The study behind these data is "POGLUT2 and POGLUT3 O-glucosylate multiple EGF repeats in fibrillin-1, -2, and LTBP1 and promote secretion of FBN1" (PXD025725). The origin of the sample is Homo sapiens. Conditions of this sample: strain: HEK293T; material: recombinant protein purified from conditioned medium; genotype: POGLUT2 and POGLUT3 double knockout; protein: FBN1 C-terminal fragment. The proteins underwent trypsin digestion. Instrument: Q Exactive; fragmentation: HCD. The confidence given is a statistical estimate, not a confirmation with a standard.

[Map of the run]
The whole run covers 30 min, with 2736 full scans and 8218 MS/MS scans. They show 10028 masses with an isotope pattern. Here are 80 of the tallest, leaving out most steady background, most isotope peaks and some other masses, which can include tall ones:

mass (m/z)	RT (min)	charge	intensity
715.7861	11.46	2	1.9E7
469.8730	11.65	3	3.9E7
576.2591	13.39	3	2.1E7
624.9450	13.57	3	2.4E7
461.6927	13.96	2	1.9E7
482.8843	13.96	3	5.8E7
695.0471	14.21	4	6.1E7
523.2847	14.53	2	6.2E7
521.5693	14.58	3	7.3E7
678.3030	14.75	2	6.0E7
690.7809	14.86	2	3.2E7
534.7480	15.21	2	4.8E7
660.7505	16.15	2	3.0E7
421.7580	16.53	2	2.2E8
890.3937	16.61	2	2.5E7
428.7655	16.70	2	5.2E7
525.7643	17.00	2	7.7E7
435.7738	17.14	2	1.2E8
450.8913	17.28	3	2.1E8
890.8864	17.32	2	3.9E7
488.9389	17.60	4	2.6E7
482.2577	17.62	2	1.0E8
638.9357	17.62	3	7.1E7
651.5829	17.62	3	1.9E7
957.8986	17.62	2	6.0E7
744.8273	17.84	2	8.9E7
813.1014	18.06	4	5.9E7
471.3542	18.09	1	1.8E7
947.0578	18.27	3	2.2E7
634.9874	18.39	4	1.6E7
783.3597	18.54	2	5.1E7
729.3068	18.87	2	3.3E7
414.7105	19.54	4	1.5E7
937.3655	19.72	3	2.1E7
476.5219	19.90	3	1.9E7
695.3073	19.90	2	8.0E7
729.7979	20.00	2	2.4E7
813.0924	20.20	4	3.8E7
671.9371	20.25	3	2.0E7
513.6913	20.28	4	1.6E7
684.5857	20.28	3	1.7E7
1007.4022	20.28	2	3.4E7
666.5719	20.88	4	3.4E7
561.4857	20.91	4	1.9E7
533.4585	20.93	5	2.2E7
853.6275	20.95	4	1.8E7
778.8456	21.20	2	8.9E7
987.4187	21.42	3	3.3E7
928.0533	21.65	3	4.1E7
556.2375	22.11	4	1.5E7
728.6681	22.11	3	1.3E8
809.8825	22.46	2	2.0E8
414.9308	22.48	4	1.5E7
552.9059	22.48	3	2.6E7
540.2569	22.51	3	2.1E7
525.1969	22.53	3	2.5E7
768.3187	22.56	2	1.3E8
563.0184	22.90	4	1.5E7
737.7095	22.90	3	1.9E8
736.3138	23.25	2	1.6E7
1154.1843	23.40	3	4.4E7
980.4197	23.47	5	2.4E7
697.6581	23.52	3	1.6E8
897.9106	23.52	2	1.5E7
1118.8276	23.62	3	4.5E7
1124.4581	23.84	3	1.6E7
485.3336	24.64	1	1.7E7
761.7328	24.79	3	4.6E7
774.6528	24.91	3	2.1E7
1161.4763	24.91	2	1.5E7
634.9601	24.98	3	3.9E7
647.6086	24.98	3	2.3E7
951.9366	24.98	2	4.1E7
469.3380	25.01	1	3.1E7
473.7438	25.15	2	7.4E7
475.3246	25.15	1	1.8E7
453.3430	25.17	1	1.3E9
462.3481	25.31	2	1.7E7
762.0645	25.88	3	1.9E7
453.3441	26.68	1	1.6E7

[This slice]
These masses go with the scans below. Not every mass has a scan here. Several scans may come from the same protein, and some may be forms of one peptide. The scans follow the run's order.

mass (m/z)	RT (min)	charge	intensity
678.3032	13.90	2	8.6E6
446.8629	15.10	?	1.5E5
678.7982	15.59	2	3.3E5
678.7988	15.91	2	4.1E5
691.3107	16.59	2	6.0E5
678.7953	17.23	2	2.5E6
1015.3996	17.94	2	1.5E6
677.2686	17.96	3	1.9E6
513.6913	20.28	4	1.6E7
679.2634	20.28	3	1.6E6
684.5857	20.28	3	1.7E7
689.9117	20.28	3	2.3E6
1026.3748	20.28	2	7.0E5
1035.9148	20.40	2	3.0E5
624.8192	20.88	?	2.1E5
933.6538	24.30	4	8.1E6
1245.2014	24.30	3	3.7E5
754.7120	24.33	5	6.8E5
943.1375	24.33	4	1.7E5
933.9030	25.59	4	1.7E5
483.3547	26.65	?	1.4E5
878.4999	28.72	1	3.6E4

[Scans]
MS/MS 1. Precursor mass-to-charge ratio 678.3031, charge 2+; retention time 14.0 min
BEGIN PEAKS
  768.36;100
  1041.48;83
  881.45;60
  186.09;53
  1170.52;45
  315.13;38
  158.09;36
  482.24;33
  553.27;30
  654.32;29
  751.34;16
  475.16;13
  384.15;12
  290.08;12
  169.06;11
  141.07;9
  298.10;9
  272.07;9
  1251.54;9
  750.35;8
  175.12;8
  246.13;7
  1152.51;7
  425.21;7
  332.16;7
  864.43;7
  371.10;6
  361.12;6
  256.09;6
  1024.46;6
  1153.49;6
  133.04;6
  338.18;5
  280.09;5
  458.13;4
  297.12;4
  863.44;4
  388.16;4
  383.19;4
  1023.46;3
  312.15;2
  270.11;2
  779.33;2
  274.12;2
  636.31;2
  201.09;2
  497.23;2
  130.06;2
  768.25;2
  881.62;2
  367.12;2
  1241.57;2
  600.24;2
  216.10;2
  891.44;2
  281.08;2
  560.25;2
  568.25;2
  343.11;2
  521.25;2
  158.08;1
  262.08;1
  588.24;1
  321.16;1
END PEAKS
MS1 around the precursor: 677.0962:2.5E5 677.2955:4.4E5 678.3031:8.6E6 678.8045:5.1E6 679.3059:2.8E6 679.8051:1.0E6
Annotation:
133.04  immonium C(cam)
158.09  a2
169.06  b2-NH3
175.12  y1
186.09  b2
201.09  AE internal
216.10  NT internal
246.13  C[+57.0215]I-CO internal
262.08  EC[+57.0215]-CO internal
272.07  EC[+57.0215]-H2O internal
274.12  C[+57.0215]I internal
290.08  EC[+57.0215] internal
297.12  b3-H2O
298.10  b3-NH3
315.13  b3
321.16  y2-NH3
338.18  y2
343.11  AEC[+57.0215]-H2O internal
361.12  AEC[+57.0215] internal
388.16  C[+57.0215]IN internal
425.21  y3
458.13  b4-NH3
475.16  b4
482.24  y4
521.25  y9++
553.27  y5
560.25  a5
588.24  b5
636.31  y6-H2O
654.32  y6
750.35  y7-H2O
751.34  y7-NH3
768.36  y7
863.44  y8-H2O
864.43  y8-NH3
881.45  y8
1023.46  y9-H2O
1024.46  y9-NH3
1041.48  y9
1152.51  y10-H2O
1153.49  y10-NH3
1170.52  y10
1241.57  y11
Top hit: NAEC[+57.0215]INTAGSYR [confident]
From: Fibrillin-1 (FBN1, P35555)

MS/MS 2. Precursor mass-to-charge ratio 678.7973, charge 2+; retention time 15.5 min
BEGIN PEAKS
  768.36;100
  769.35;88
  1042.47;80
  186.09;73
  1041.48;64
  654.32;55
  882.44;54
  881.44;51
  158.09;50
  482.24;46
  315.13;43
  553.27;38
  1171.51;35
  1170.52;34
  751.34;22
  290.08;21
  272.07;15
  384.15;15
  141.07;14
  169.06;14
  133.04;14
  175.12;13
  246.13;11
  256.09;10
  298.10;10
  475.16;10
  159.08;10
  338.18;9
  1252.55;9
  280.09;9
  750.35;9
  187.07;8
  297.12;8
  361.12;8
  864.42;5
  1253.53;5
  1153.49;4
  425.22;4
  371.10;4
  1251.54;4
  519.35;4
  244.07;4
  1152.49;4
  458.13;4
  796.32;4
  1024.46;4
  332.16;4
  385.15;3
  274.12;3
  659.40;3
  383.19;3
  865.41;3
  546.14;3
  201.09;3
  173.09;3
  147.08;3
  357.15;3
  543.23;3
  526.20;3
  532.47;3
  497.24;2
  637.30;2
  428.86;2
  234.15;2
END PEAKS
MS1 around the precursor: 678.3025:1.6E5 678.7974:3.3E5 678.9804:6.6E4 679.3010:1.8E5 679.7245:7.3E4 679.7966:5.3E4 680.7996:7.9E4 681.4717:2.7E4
Annotation:
133.04  immonium C(cam)
158.09  a2
169.06  b2-NH3
173.09  TA internal
175.12  y1
186.09  b2
201.09  AE internal
246.13  C[+57.0215]I-CO internal
272.07  EC[+57.0215]-H2O internal
274.12  C[+57.0215]I internal
290.08  EC[+57.0215] internal
297.12  b3-H2O
298.10  b3-NH3
315.13  b3
338.18  y2
361.12  AEC[+57.0215] internal
425.22  y3
458.13  b4-NH3
475.16  b4
482.24  y4
553.27  y5
654.32  y6
750.35  y7-H2O
751.34  y7-NH3
768.36  y7
864.42  y8-NH3
881.44  y8
1024.46  y9-NH3
1041.48  y9
1153.49  y10-NH3
1170.52  y10
Top hit: NAEC[+57.0215]INTAGSYR with an M+1 precursor [possible]; else NAEC[+57.0215]IN[+0.9840]TAGSYR [unlikely]
Deamidation and a 13C precursor both add about 1 Da.
From: Fibrillin-1 (FBN1, P35555), if the peptide is right

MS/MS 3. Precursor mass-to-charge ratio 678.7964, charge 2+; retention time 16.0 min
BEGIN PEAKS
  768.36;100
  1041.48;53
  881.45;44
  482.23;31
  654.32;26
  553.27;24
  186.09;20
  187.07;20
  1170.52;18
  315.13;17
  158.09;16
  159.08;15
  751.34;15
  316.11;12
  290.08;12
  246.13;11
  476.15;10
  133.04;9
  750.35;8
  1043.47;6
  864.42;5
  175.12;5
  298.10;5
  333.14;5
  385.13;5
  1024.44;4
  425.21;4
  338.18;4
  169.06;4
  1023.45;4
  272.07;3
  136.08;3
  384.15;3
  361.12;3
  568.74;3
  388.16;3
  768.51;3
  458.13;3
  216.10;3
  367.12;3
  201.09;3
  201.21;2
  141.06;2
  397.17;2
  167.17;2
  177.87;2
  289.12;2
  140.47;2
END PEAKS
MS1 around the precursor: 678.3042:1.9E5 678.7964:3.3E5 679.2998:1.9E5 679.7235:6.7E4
Compared with scan 1, this peptide measures about 0.99 Da heavier. Shared peaks include that scan's y3, y4, y5, y6, y7, y8, y9 and y10. Moved by the same mass: that scan's b2 to 187.07, b3 to 316.11, b4 to 476.15.
Annotation:
133.04  immonium C(cam)
136.08  immonium Y
158.09  y1-NH3
159.08  a2
169.06  b2-H2O
175.12  y1
187.07  b2
201.09  AE internal
216.10  NT internal
272.07  EC[+57.0215]-H2O internal
290.08  EC[+57.0215] internal
298.10  b3-H2O
316.11  b3
338.18  y2
361.12  AEC[+57.0215] internal
388.16  C[+57.0215]IN internal
425.21  y3
458.13  b4-H2O
476.15  b4
482.23  y4
553.27  y5
654.32  y6
750.35  y7-H2O
751.34  y7-NH3
768.36  y7
864.42  y8-NH3
881.45  y8
1024.44  y9-NH3
1041.48  y9
1170.52  y10
Top hit: N[+0.9840]AEC[+57.0215]INTAGSYR [confident]
From: Fibrillin-1 (FBN1, P35555)

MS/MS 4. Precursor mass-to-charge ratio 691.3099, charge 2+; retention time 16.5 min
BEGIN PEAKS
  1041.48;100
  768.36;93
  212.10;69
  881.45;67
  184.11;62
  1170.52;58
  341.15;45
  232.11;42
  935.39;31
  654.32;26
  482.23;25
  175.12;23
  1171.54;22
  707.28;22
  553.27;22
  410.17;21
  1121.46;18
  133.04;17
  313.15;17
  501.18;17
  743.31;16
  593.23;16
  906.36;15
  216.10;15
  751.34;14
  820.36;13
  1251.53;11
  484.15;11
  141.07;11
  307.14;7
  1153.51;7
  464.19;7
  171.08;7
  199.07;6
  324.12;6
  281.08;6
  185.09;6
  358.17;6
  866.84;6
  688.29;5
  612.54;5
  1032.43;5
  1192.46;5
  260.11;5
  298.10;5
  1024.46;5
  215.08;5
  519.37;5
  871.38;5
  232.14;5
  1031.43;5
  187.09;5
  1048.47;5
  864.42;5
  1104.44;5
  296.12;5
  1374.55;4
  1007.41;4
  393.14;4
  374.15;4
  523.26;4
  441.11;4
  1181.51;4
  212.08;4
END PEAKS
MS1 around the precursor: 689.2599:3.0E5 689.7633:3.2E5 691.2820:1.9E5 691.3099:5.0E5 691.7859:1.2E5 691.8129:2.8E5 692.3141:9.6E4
Against scan 1, the neutral mass is about 26.01 Da heavier. Recurring here: scan 1's y1, y4, y5, y6, y7, y8, y9 and y10. Moved by the same mass: that scan's b2 to 212.10, b3 to 341.15, b4 to 501.18.
Annotation:
133.04  immonium C(cam)
141.07  b1
175.12  y1
184.11  a2
212.10  b2
216.10  NT internal
313.15  a3
324.12  b3-NH3
341.15  b3
482.23  y4
484.15  b4-NH3
501.18  b4
553.27  y5
654.32  y6
751.34  y7-NH3
768.36  y7
864.42  y8-NH3
881.45  y8
1041.48  y9
1170.52  y10
Top hit: [+26.0157]-NAEC[+57.0215]INTAGSYR [probable]
From: Fibrillin-1 (FBN1, P35555)

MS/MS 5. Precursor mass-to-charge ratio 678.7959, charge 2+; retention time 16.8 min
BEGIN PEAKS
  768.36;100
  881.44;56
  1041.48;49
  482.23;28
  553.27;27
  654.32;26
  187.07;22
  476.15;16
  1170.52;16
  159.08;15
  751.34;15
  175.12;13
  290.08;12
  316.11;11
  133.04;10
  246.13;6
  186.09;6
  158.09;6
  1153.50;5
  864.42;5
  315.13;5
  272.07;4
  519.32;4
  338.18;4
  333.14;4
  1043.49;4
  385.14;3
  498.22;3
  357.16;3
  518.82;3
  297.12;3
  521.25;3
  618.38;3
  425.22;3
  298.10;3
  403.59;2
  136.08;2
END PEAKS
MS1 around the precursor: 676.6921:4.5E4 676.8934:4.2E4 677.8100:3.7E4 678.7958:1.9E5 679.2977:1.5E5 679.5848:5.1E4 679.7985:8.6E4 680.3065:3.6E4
The same precursor as scan 3. Shared peaks include scan 3's y3, y4, y5, y6, y7, y8, y9 and y10.
Annotation:
133.04  immonium C(cam)
136.08  immonium Y
158.09  y1-NH3
159.08  a2
175.12  y1
187.07  b2
272.07  EC[+57.0215]-H2O internal
290.08  EC[+57.0215] internal
298.10  b3-H2O
316.11  b3
338.18  y2
425.22  y3
476.15  b4
482.23  y4
521.25  y9++
553.27  y5
654.32  y6
751.34  y7-NH3
768.36  y7
864.42  y8-NH3
881.44  y8
1041.48  y9
1153.50  y10-NH3
1170.52  y10
Top hit: N[+0.9840]AEC[+57.0215]INTAGSYR [confident]
From: Fibrillin-1 (FBN1, P35555)

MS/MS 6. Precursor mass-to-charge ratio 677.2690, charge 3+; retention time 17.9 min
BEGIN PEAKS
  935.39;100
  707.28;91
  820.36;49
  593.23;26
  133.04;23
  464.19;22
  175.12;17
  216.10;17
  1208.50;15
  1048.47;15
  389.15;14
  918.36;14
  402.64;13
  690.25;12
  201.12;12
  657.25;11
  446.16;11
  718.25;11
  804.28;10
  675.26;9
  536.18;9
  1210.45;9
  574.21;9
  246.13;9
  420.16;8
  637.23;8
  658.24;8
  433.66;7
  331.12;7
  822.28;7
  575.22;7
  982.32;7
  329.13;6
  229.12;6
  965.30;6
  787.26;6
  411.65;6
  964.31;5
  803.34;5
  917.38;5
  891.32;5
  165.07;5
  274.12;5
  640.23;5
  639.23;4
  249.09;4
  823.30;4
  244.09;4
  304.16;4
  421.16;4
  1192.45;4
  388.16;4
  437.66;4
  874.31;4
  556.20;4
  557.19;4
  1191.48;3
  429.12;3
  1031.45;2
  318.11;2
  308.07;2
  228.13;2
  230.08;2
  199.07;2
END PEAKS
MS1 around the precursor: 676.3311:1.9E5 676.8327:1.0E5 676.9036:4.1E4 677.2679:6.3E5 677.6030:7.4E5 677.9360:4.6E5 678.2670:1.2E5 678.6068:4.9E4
Annotation:
133.04  immonium C(cam)
175.12  y1
199.07  b2-NH3
201.12  LD-CO internal
216.10  b2
228.13  IN internal
229.12  LD internal
230.08  ND internal
244.09  DQ internal
246.13  C[+57.0215]L-CO internal
249.09  TM[+15.9949] internal
274.12  C[+57.0215]L internal
304.16  y2
308.07  M[+15.9949]C[+57.0215] internal
331.12  b3
389.15  C[+57.0215]LD internal
421.16  M[+15.9949]C[+57.0215]L internal
429.12  b4-NH3
446.16  b4
464.19  y3
536.18  M[+15.9949]C[+57.0215]LD internal
556.20  b5-H2O
574.21  b5
575.22  y4-H2O
593.23  y4
657.25  b6-H2O
675.26  b6
690.25  y5-NH3
707.28  y5
803.34  y6-NH3
804.28  b7-H2O
820.36  y6
917.38  y7-H2O
918.36  y7-NH3
935.39  y7
964.31  b8-H2O
965.30  b8-NH3
982.32  b8
1031.45  y8-NH3
1048.47  y8
1191.48  y9-NH3
1208.50  y9
Top hit: TNDDQTM[+15.9949]C[+57.0215]LDINEC[+57.0215]ER [confident]
From: Fibrillin-1 (FBN1, P35555)

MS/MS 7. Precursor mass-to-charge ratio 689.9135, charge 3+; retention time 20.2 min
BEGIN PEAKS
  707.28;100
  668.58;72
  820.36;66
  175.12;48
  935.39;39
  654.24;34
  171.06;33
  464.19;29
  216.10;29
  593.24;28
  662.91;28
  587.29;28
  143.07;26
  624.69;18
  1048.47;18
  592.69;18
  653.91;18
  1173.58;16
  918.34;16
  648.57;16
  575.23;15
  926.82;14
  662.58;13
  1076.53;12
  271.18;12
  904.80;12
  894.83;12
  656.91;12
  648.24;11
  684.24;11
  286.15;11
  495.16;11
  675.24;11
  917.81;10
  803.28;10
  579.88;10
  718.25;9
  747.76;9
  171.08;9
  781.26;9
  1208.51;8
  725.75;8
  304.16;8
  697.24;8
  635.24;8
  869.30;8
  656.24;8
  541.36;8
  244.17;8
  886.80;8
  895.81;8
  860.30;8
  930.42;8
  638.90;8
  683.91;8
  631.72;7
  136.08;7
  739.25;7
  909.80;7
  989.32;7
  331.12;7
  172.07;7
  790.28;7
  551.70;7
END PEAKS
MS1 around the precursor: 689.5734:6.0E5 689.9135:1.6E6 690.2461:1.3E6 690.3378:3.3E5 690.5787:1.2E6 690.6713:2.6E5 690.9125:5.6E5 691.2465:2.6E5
Annotation: -
Top hit: no reliable match

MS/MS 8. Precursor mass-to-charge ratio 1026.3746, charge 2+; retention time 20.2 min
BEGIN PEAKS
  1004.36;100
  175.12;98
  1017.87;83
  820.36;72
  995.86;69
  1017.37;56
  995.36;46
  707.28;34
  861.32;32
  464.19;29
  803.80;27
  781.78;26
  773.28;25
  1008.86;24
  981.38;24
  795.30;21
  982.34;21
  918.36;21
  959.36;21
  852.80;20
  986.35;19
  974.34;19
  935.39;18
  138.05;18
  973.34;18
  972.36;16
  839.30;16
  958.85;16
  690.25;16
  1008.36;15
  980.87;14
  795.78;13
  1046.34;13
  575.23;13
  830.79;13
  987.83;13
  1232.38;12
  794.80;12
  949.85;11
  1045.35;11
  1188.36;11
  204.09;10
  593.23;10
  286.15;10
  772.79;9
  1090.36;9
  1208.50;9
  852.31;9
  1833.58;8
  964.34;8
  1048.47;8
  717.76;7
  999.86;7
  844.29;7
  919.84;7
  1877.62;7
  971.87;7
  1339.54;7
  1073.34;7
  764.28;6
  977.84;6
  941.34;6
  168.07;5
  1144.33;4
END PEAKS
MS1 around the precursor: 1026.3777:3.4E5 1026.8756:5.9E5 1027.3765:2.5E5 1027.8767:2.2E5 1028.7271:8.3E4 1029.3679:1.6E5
Annotation: -
Top hit: unassigned

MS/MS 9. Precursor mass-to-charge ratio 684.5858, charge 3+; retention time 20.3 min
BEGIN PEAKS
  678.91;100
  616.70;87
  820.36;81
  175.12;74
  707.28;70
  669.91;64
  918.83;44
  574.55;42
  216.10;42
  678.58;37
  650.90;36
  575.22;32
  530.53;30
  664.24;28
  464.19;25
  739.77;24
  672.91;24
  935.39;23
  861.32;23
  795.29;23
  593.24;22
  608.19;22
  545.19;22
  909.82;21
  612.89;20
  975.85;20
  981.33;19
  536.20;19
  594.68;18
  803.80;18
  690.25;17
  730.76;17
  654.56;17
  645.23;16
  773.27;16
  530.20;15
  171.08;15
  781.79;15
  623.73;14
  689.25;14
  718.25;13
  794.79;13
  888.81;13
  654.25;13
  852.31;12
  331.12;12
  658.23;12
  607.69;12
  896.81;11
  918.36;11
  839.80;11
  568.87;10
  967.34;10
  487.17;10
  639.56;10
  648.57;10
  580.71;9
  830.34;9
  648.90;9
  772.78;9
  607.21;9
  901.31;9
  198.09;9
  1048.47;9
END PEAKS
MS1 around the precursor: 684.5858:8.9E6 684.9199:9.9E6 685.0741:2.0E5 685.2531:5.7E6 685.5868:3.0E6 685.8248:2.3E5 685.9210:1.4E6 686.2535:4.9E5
Relative to scan 6, the neutral mass is about 21.95 Da heavier. Recurring here: that scan's b2, b3, y1, y3, y4, y5 and y6.
Annotation:
175.12  y1
198.09  b2-H2O
216.10  b2
331.12  b3
464.19  y3
487.17  y7++
574.55  y13+++
593.24  y4
612.89  y14+++
623.73  y9++
650.90  y15+++
658.23  b6-NH3
678.58  p-H2O+++
678.91  p-NH3+++
689.25  y10++
690.25  y5-NH3
707.28  y5
730.76  y11-H2O++
739.77  y11++
794.79  y12-H2O++
795.29  y12-NH3++
803.80  y12++
820.36  y6
852.31  y13-H2O++
861.32  y13++
909.82  y14-H2O++
918.83  y14++
967.34  y15-NH3++
975.85  y15++
Top hit: TNDDQTMC[+57.0215]LDINEC[+57.0215]ER + a calcium ion in place of two protons (+37.947 Da) (site open) [probable]
From: Fibrillin-1 (FBN1, P35555)

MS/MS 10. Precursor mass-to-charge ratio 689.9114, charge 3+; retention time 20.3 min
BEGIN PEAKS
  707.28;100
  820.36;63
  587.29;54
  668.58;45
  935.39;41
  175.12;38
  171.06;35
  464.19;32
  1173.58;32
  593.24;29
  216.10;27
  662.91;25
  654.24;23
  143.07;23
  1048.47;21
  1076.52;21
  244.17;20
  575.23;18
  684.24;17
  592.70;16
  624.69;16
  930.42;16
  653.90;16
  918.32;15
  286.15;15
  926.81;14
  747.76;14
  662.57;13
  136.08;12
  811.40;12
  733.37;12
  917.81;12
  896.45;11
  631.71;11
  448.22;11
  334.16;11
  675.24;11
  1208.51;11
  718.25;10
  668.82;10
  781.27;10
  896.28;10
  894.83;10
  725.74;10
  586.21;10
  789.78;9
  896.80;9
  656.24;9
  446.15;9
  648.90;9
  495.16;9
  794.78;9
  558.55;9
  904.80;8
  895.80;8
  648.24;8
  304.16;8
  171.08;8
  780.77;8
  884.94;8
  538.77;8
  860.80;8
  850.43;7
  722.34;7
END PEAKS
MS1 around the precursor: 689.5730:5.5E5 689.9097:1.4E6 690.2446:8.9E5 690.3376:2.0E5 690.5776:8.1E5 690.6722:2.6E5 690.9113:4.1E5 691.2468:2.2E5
Annotation: -
Top hit: no reliable match

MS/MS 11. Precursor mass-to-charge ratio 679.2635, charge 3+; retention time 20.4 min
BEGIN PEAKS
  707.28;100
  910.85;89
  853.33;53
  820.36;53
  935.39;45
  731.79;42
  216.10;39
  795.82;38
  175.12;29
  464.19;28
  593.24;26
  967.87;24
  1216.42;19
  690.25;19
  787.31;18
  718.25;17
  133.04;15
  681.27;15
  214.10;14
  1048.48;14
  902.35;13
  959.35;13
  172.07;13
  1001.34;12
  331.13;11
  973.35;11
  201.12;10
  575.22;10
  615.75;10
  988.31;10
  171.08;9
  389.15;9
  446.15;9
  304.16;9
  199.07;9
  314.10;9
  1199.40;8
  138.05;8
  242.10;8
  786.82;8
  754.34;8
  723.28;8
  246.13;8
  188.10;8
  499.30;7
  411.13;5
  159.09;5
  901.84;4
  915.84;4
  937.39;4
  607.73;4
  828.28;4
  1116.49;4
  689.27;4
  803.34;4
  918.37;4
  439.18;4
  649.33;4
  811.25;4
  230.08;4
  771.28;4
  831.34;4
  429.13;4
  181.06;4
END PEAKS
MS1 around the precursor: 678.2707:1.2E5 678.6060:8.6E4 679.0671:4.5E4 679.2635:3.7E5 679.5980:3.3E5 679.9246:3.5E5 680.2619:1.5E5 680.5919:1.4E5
Annotation: -
Top hit: no reliable match

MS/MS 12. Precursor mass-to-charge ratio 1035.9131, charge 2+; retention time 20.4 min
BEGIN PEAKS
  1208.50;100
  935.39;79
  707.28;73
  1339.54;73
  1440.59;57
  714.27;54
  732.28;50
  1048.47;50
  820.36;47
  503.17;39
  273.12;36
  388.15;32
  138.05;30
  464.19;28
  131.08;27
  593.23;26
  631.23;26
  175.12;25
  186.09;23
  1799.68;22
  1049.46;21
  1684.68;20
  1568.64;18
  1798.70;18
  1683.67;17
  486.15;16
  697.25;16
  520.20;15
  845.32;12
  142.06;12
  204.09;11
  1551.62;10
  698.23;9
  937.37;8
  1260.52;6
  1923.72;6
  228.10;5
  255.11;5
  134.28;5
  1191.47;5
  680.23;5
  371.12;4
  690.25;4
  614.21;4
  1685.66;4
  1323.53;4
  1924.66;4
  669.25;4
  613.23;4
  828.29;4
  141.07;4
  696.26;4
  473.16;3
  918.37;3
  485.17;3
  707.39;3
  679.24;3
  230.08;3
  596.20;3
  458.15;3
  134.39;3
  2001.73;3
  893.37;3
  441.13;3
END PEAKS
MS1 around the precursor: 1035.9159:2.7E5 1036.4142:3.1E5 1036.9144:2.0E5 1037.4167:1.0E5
Against scan 9, the neutral mass is about 19.08 Da heavier. Shared peaks include scan 9's y1, y3, y4, y5 and y6.
Annotation:
131.08  a1
175.12  y1
230.08  ND internal
255.11  b2-H2O
273.12  b2
371.12  b3-NH3
388.15  b3
464.19  y3
473.16  NDDQ internal
485.17  b4-H2O
486.15  b4-NH3
503.17  b4
593.23  y4
614.21  b5-NH3
631.23  b5
690.25  y5-NH3
707.28  y5
714.27  b6-H2O
732.28  b6
820.36  y6
918.37  y7-NH3
935.39  y7
1048.47  y8
1191.47  y9-NH3
1208.50  y9
1339.54  y10
1440.59  y11
1551.62  y12-NH3
1568.64  y12
1683.67  y13
1684.68  y13 13C
1798.70  y14
Top hit: [+57.0215]-TNDDQTMC[+57.0215]LDINEC[+57.0215]ER [likely]
From: Fibrillin-1 (FBN1, P35555), if the peptide is right

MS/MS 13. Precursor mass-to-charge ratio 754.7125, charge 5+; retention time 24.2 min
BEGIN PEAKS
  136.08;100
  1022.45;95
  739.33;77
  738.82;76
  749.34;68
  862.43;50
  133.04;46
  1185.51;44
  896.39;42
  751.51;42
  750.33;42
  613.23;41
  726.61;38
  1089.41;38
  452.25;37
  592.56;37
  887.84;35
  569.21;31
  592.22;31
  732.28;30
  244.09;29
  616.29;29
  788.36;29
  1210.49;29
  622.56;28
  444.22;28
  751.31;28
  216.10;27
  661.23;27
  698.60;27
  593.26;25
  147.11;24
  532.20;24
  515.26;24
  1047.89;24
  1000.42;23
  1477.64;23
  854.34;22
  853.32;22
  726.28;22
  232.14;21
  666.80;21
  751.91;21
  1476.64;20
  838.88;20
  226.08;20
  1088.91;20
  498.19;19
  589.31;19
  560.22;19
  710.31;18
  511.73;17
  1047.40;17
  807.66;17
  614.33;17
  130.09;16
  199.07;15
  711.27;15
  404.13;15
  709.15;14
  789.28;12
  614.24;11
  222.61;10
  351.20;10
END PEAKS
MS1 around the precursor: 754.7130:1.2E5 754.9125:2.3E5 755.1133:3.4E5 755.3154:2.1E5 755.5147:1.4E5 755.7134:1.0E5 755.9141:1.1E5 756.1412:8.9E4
Annotation:
130.09  y1-NH3
133.04  immonium C(cam)
136.08  immonium Y
147.11  y1
216.10  a2
226.08  b2-H2O
244.09  b2
351.20  y3
404.13  b3
452.25  y4
511.73  y8++
589.31  y5
593.26  y9++
666.80  y10++
710.31  y11++
738.82  y12++
739.33  y12++ 13C
749.34  y6
751.31  p-NH3^5
751.51  p-NH3^5 13C
788.36  y13++
789.28  b13++
838.88  y14++
853.32  b14++
862.43  y7
896.39  y15++
1022.45  y8
1047.40  b17++
1088.91  b18-H2O++
1089.41  b18-NH3++
1185.51  y9
1210.49  b21-H2O++
1476.64  y12
1477.64  y12 13C
Top hit: NEC[+57.0215]QEIPNIC[+57.0215]SHGQC[+57.0215]IDTVGSFYC[+57.0215]LC[+57.0215]HTGFK and a potassium ion in place of a proton (+37.956 Da), position not fixed by the fragments [probable]
From: Fibrillin-1 (FBN1, P35555)

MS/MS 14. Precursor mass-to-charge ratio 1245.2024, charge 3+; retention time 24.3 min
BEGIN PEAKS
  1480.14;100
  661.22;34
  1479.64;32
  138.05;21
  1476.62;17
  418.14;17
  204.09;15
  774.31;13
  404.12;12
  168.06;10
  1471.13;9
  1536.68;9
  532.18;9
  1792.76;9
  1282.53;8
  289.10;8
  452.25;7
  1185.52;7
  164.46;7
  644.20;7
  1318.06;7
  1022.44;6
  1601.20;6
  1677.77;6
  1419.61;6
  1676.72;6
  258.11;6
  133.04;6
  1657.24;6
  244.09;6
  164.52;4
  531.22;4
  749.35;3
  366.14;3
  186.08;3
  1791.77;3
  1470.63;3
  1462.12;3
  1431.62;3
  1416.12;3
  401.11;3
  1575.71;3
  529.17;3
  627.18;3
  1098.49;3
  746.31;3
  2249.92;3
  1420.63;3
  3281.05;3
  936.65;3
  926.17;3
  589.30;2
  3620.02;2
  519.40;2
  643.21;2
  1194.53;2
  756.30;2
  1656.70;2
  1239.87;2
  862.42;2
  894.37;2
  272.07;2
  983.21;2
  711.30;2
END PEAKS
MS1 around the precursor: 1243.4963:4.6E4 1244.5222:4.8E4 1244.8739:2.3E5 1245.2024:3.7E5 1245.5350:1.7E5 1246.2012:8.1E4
Annotation:
133.04  immonium C(cam)
244.09  b2
258.11  QE internal
289.10  C[+57.0215]Q internal
404.12  b3
418.14  EC[+57.0215]Q internal
452.25  y4
531.22  C[+57.0215]QEI internal
532.18  b4
589.30  y5
643.21  b5-H2O
644.20  b5-NH3
661.22  b5
746.31  a6
749.35  y6
756.30  b6-H2O
774.31  b6
862.42  y7
1022.44  y8
1098.49  b9
1185.52  y9
1194.53  y20++
1318.06  y22++
1419.61  y11
1431.62  y24++
1471.13  y25-H2O++
1476.62  y12
1480.14  y25++
1536.68  y26++
1575.71  y13
1601.20  y27++
1656.70  y28-NH3++
1791.77  y15
1792.76  y15 13C
Top hit: NEC[+57.0215]QEIPNIC[+57.0215]SHGQ[+0.9840]C[+57.0215]IDTVGSFYC[+57.0215]LC[+57.0215]HTGFK with an M+1 precursor [probable]
From: Fibrillin-1 (FBN1, P35555)

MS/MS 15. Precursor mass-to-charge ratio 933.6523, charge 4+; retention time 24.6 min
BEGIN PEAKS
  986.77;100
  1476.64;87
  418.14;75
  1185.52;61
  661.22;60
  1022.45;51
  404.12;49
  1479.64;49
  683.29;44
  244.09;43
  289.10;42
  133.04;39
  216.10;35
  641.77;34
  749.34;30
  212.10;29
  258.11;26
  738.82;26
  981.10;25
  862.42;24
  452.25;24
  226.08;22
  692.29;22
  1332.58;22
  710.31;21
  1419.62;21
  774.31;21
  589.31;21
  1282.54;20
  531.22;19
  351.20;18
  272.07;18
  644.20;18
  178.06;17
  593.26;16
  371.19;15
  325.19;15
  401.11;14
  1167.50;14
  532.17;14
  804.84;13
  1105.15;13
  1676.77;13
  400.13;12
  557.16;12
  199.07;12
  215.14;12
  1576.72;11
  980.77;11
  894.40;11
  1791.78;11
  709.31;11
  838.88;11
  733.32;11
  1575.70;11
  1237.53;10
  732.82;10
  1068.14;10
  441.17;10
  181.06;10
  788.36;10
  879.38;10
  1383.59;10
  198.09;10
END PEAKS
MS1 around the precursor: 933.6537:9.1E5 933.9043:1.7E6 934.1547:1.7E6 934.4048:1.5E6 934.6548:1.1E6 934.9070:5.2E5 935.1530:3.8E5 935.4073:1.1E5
Relative to scan 13, this peptide measures about 37.95 Da lighter. Recurring here: scan 13's y8, y9, y9++, y11++, y12, y12++, y13++ and y14++.
Annotation:
133.04  immonium C(cam)
212.10  PN internal
216.10  a2
226.08  b2-H2O
244.09  b2
258.11  QE internal
289.10  C[+57.0215]Q internal
325.19  IPN internal
351.20  y3
371.19  QEI internal
400.13  EC[+57.0215]Q-H2O internal
404.12  b3
418.14  EC[+57.0215]Q internal
452.25  y4
531.22  C[+57.0215]QEI internal
589.31  y5
593.26  y9++
644.20  b5-NH3
661.22  b5
709.31  PNIC[+57.0215]SH internal
710.31  y11++
738.82  y12++
749.34  y6
774.31  b6
788.36  y13++
838.88  y14++
862.42  y7
986.77  y25+++
1022.45  y8
1167.50  y9-H2O
1185.52  y9
1237.53  y21++
1332.58  y10
1419.62  y11
1476.64  y12
1479.64  y25++
1575.70  y13
1791.78  y15
Top hit: NEC[+57.0215]QEIPNIC[+57.0215]SHGQC[+57.0215]IDTVGSFYC[+57.0215]LC[+57.0215]HTGFK [confident]
From: Fibrillin-1 (FBN1, P35555)

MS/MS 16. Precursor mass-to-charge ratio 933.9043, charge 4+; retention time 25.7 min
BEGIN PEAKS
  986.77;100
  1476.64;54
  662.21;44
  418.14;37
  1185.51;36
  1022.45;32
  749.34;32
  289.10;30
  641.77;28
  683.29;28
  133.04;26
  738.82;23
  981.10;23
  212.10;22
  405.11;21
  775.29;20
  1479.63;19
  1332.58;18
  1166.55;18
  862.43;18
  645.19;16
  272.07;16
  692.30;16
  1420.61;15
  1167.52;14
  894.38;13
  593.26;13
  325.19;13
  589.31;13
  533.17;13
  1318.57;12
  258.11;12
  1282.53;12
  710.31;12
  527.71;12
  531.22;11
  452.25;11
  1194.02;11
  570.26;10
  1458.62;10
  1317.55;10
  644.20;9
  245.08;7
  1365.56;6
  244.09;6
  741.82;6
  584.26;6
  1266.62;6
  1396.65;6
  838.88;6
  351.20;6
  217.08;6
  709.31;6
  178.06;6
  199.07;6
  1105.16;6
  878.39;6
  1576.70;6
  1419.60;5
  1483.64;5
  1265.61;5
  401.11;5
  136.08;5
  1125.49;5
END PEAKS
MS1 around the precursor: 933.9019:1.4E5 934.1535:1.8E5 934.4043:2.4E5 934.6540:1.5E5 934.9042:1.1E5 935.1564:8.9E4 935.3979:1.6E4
Compared with scan 15, this peptide measures about 1.01 Da heavier. Recurring here: scan 15's y10, y11, y11++, y12, y12++, y14++, y25++ and y25+++.
Annotation:
133.04  immonium C(cam)
136.08  immonium Y
212.10  PN internal
217.08  a2
245.08  b2
258.11  QE internal
289.10  C[+57.0215]Q internal
325.19  IPN internal
351.20  y3
405.11  b3
418.14  EC[+57.0215]Q internal
452.25  y4
531.22  C[+57.0215]QEI internal
533.17  b4
584.26  y9-H2O++
589.31  y5
593.26  y9++
644.20  b5-H2O
645.19  b5-NH3
662.21  b5
709.31  PNIC[+57.0215]SH internal
710.31  y11++
738.82  y12++
749.34  y6
775.29  b6
838.88  y14++
862.43  y7
986.77  y25+++
1022.45  y8
1125.49  y19++
1167.52  y9-H2O
1185.51  y9
1194.02  y20++
1317.55  y22++
1332.58  y10
1365.56  y23-NH3++
1419.60  y11
1458.62  y12-H2O
1476.64  y12
1479.63  y25++
1483.64  b25-H2O++
Top hit: N[+0.9840]EC[+57.0215]QEIPNIC[+57.0215]SHGQC[+57.0215]IDTVGSFYC[+57.0215]LC[+57.0215]HTGFK [probable]
From: Fibrillin-1 (FBN1, P35555)

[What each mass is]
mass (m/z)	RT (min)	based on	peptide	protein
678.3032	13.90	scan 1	NAEC[+57.0215]INTAGSYR	FBN1
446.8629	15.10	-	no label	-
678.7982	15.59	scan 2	NAEC[+57.0215]INTAGSYR with an M+1 precursor (uncertain)	FBN1, if the peptide is right
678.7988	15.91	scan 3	N[+0.9840]AEC[+57.0215]INTAGSYR	FBN1
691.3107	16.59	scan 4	[+26.0157]-NAEC[+57.0215]INTAGSYR	FBN1
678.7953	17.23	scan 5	N[+0.9840]AEC[+57.0215]INTAGSYR	FBN1
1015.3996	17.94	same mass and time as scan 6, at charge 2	TNDDQTM[+15.9949]C[+57.0215]LDINEC[+57.0215]ER	FBN1
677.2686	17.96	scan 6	TNDDQTM[+15.9949]C[+57.0215]LDINEC[+57.0215]ER	FBN1
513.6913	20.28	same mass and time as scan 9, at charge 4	TNDDQTMC[+57.0215]LDINEC[+57.0215]ER with a calcium ion in place of two protons (+37.947 Da); the site is not settled	FBN1
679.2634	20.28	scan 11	no label	-
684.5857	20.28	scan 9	TNDDQTMC[+57.0215]LDINEC[+57.0215]ER plus a calcium ion in place of two protons (+37.947 Da), site not determined	FBN1
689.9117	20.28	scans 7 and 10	no label	-
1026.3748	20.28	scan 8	no label	-
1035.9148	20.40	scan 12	[+57.0215]-TNDDQTMC[+57.0215]LDINEC[+57.0215]ER (uncertain)	FBN1, if the peptide is right
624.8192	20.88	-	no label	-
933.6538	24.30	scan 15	NEC[+57.0215]QEIPNIC[+57.0215]SHGQC[+57.0215]IDTVGSFYC[+57.0215]LC[+57.0215]HTGFK	FBN1
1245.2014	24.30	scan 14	NEC[+57.0215]QEIPNIC[+57.0215]SHGQ[+0.9840]C[+57.0215]IDTVGSFYC[+57.0215]LC[+57.0215]HTGFK with an M+1 precursor	FBN1
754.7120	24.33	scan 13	NEC[+57.0215]QEIPNIC[+57.0215]SHGQC[+57.0215]IDTVGSFYC[+57.0215]LC[+57.0215]HTGFK plus a potassium ion in place of a proton (+37.956 Da), site not determined	FBN1
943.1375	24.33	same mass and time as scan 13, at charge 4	NEC[+57.0215]QEIPNIC[+57.0215]SHGQC[+57.0215]IDTVGSFYC[+57.0215]LC[+57.0215]HTGFK, carrying a potassium ion in place of a proton (+37.956 Da) at an undetermined site	FBN1
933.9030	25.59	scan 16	N[+0.9840]EC[+57.0215]QEIPNIC[+57.0215]SHGQC[+57.0215]IDTVGSFYC[+57.0215]LC[+57.0215]HTGFK	FBN1
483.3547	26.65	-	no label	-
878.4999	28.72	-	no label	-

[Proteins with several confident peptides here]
- Scans 1, 3, 4, 5, 6, 9, 13, 14, 15 and 16: 3 peptides of Fibrillin-1 (FBN1, P35555). These scans cover residues 1821-1832 and 1851-1897 of its 2871 residues. Scans 2 and 12 may belong here too.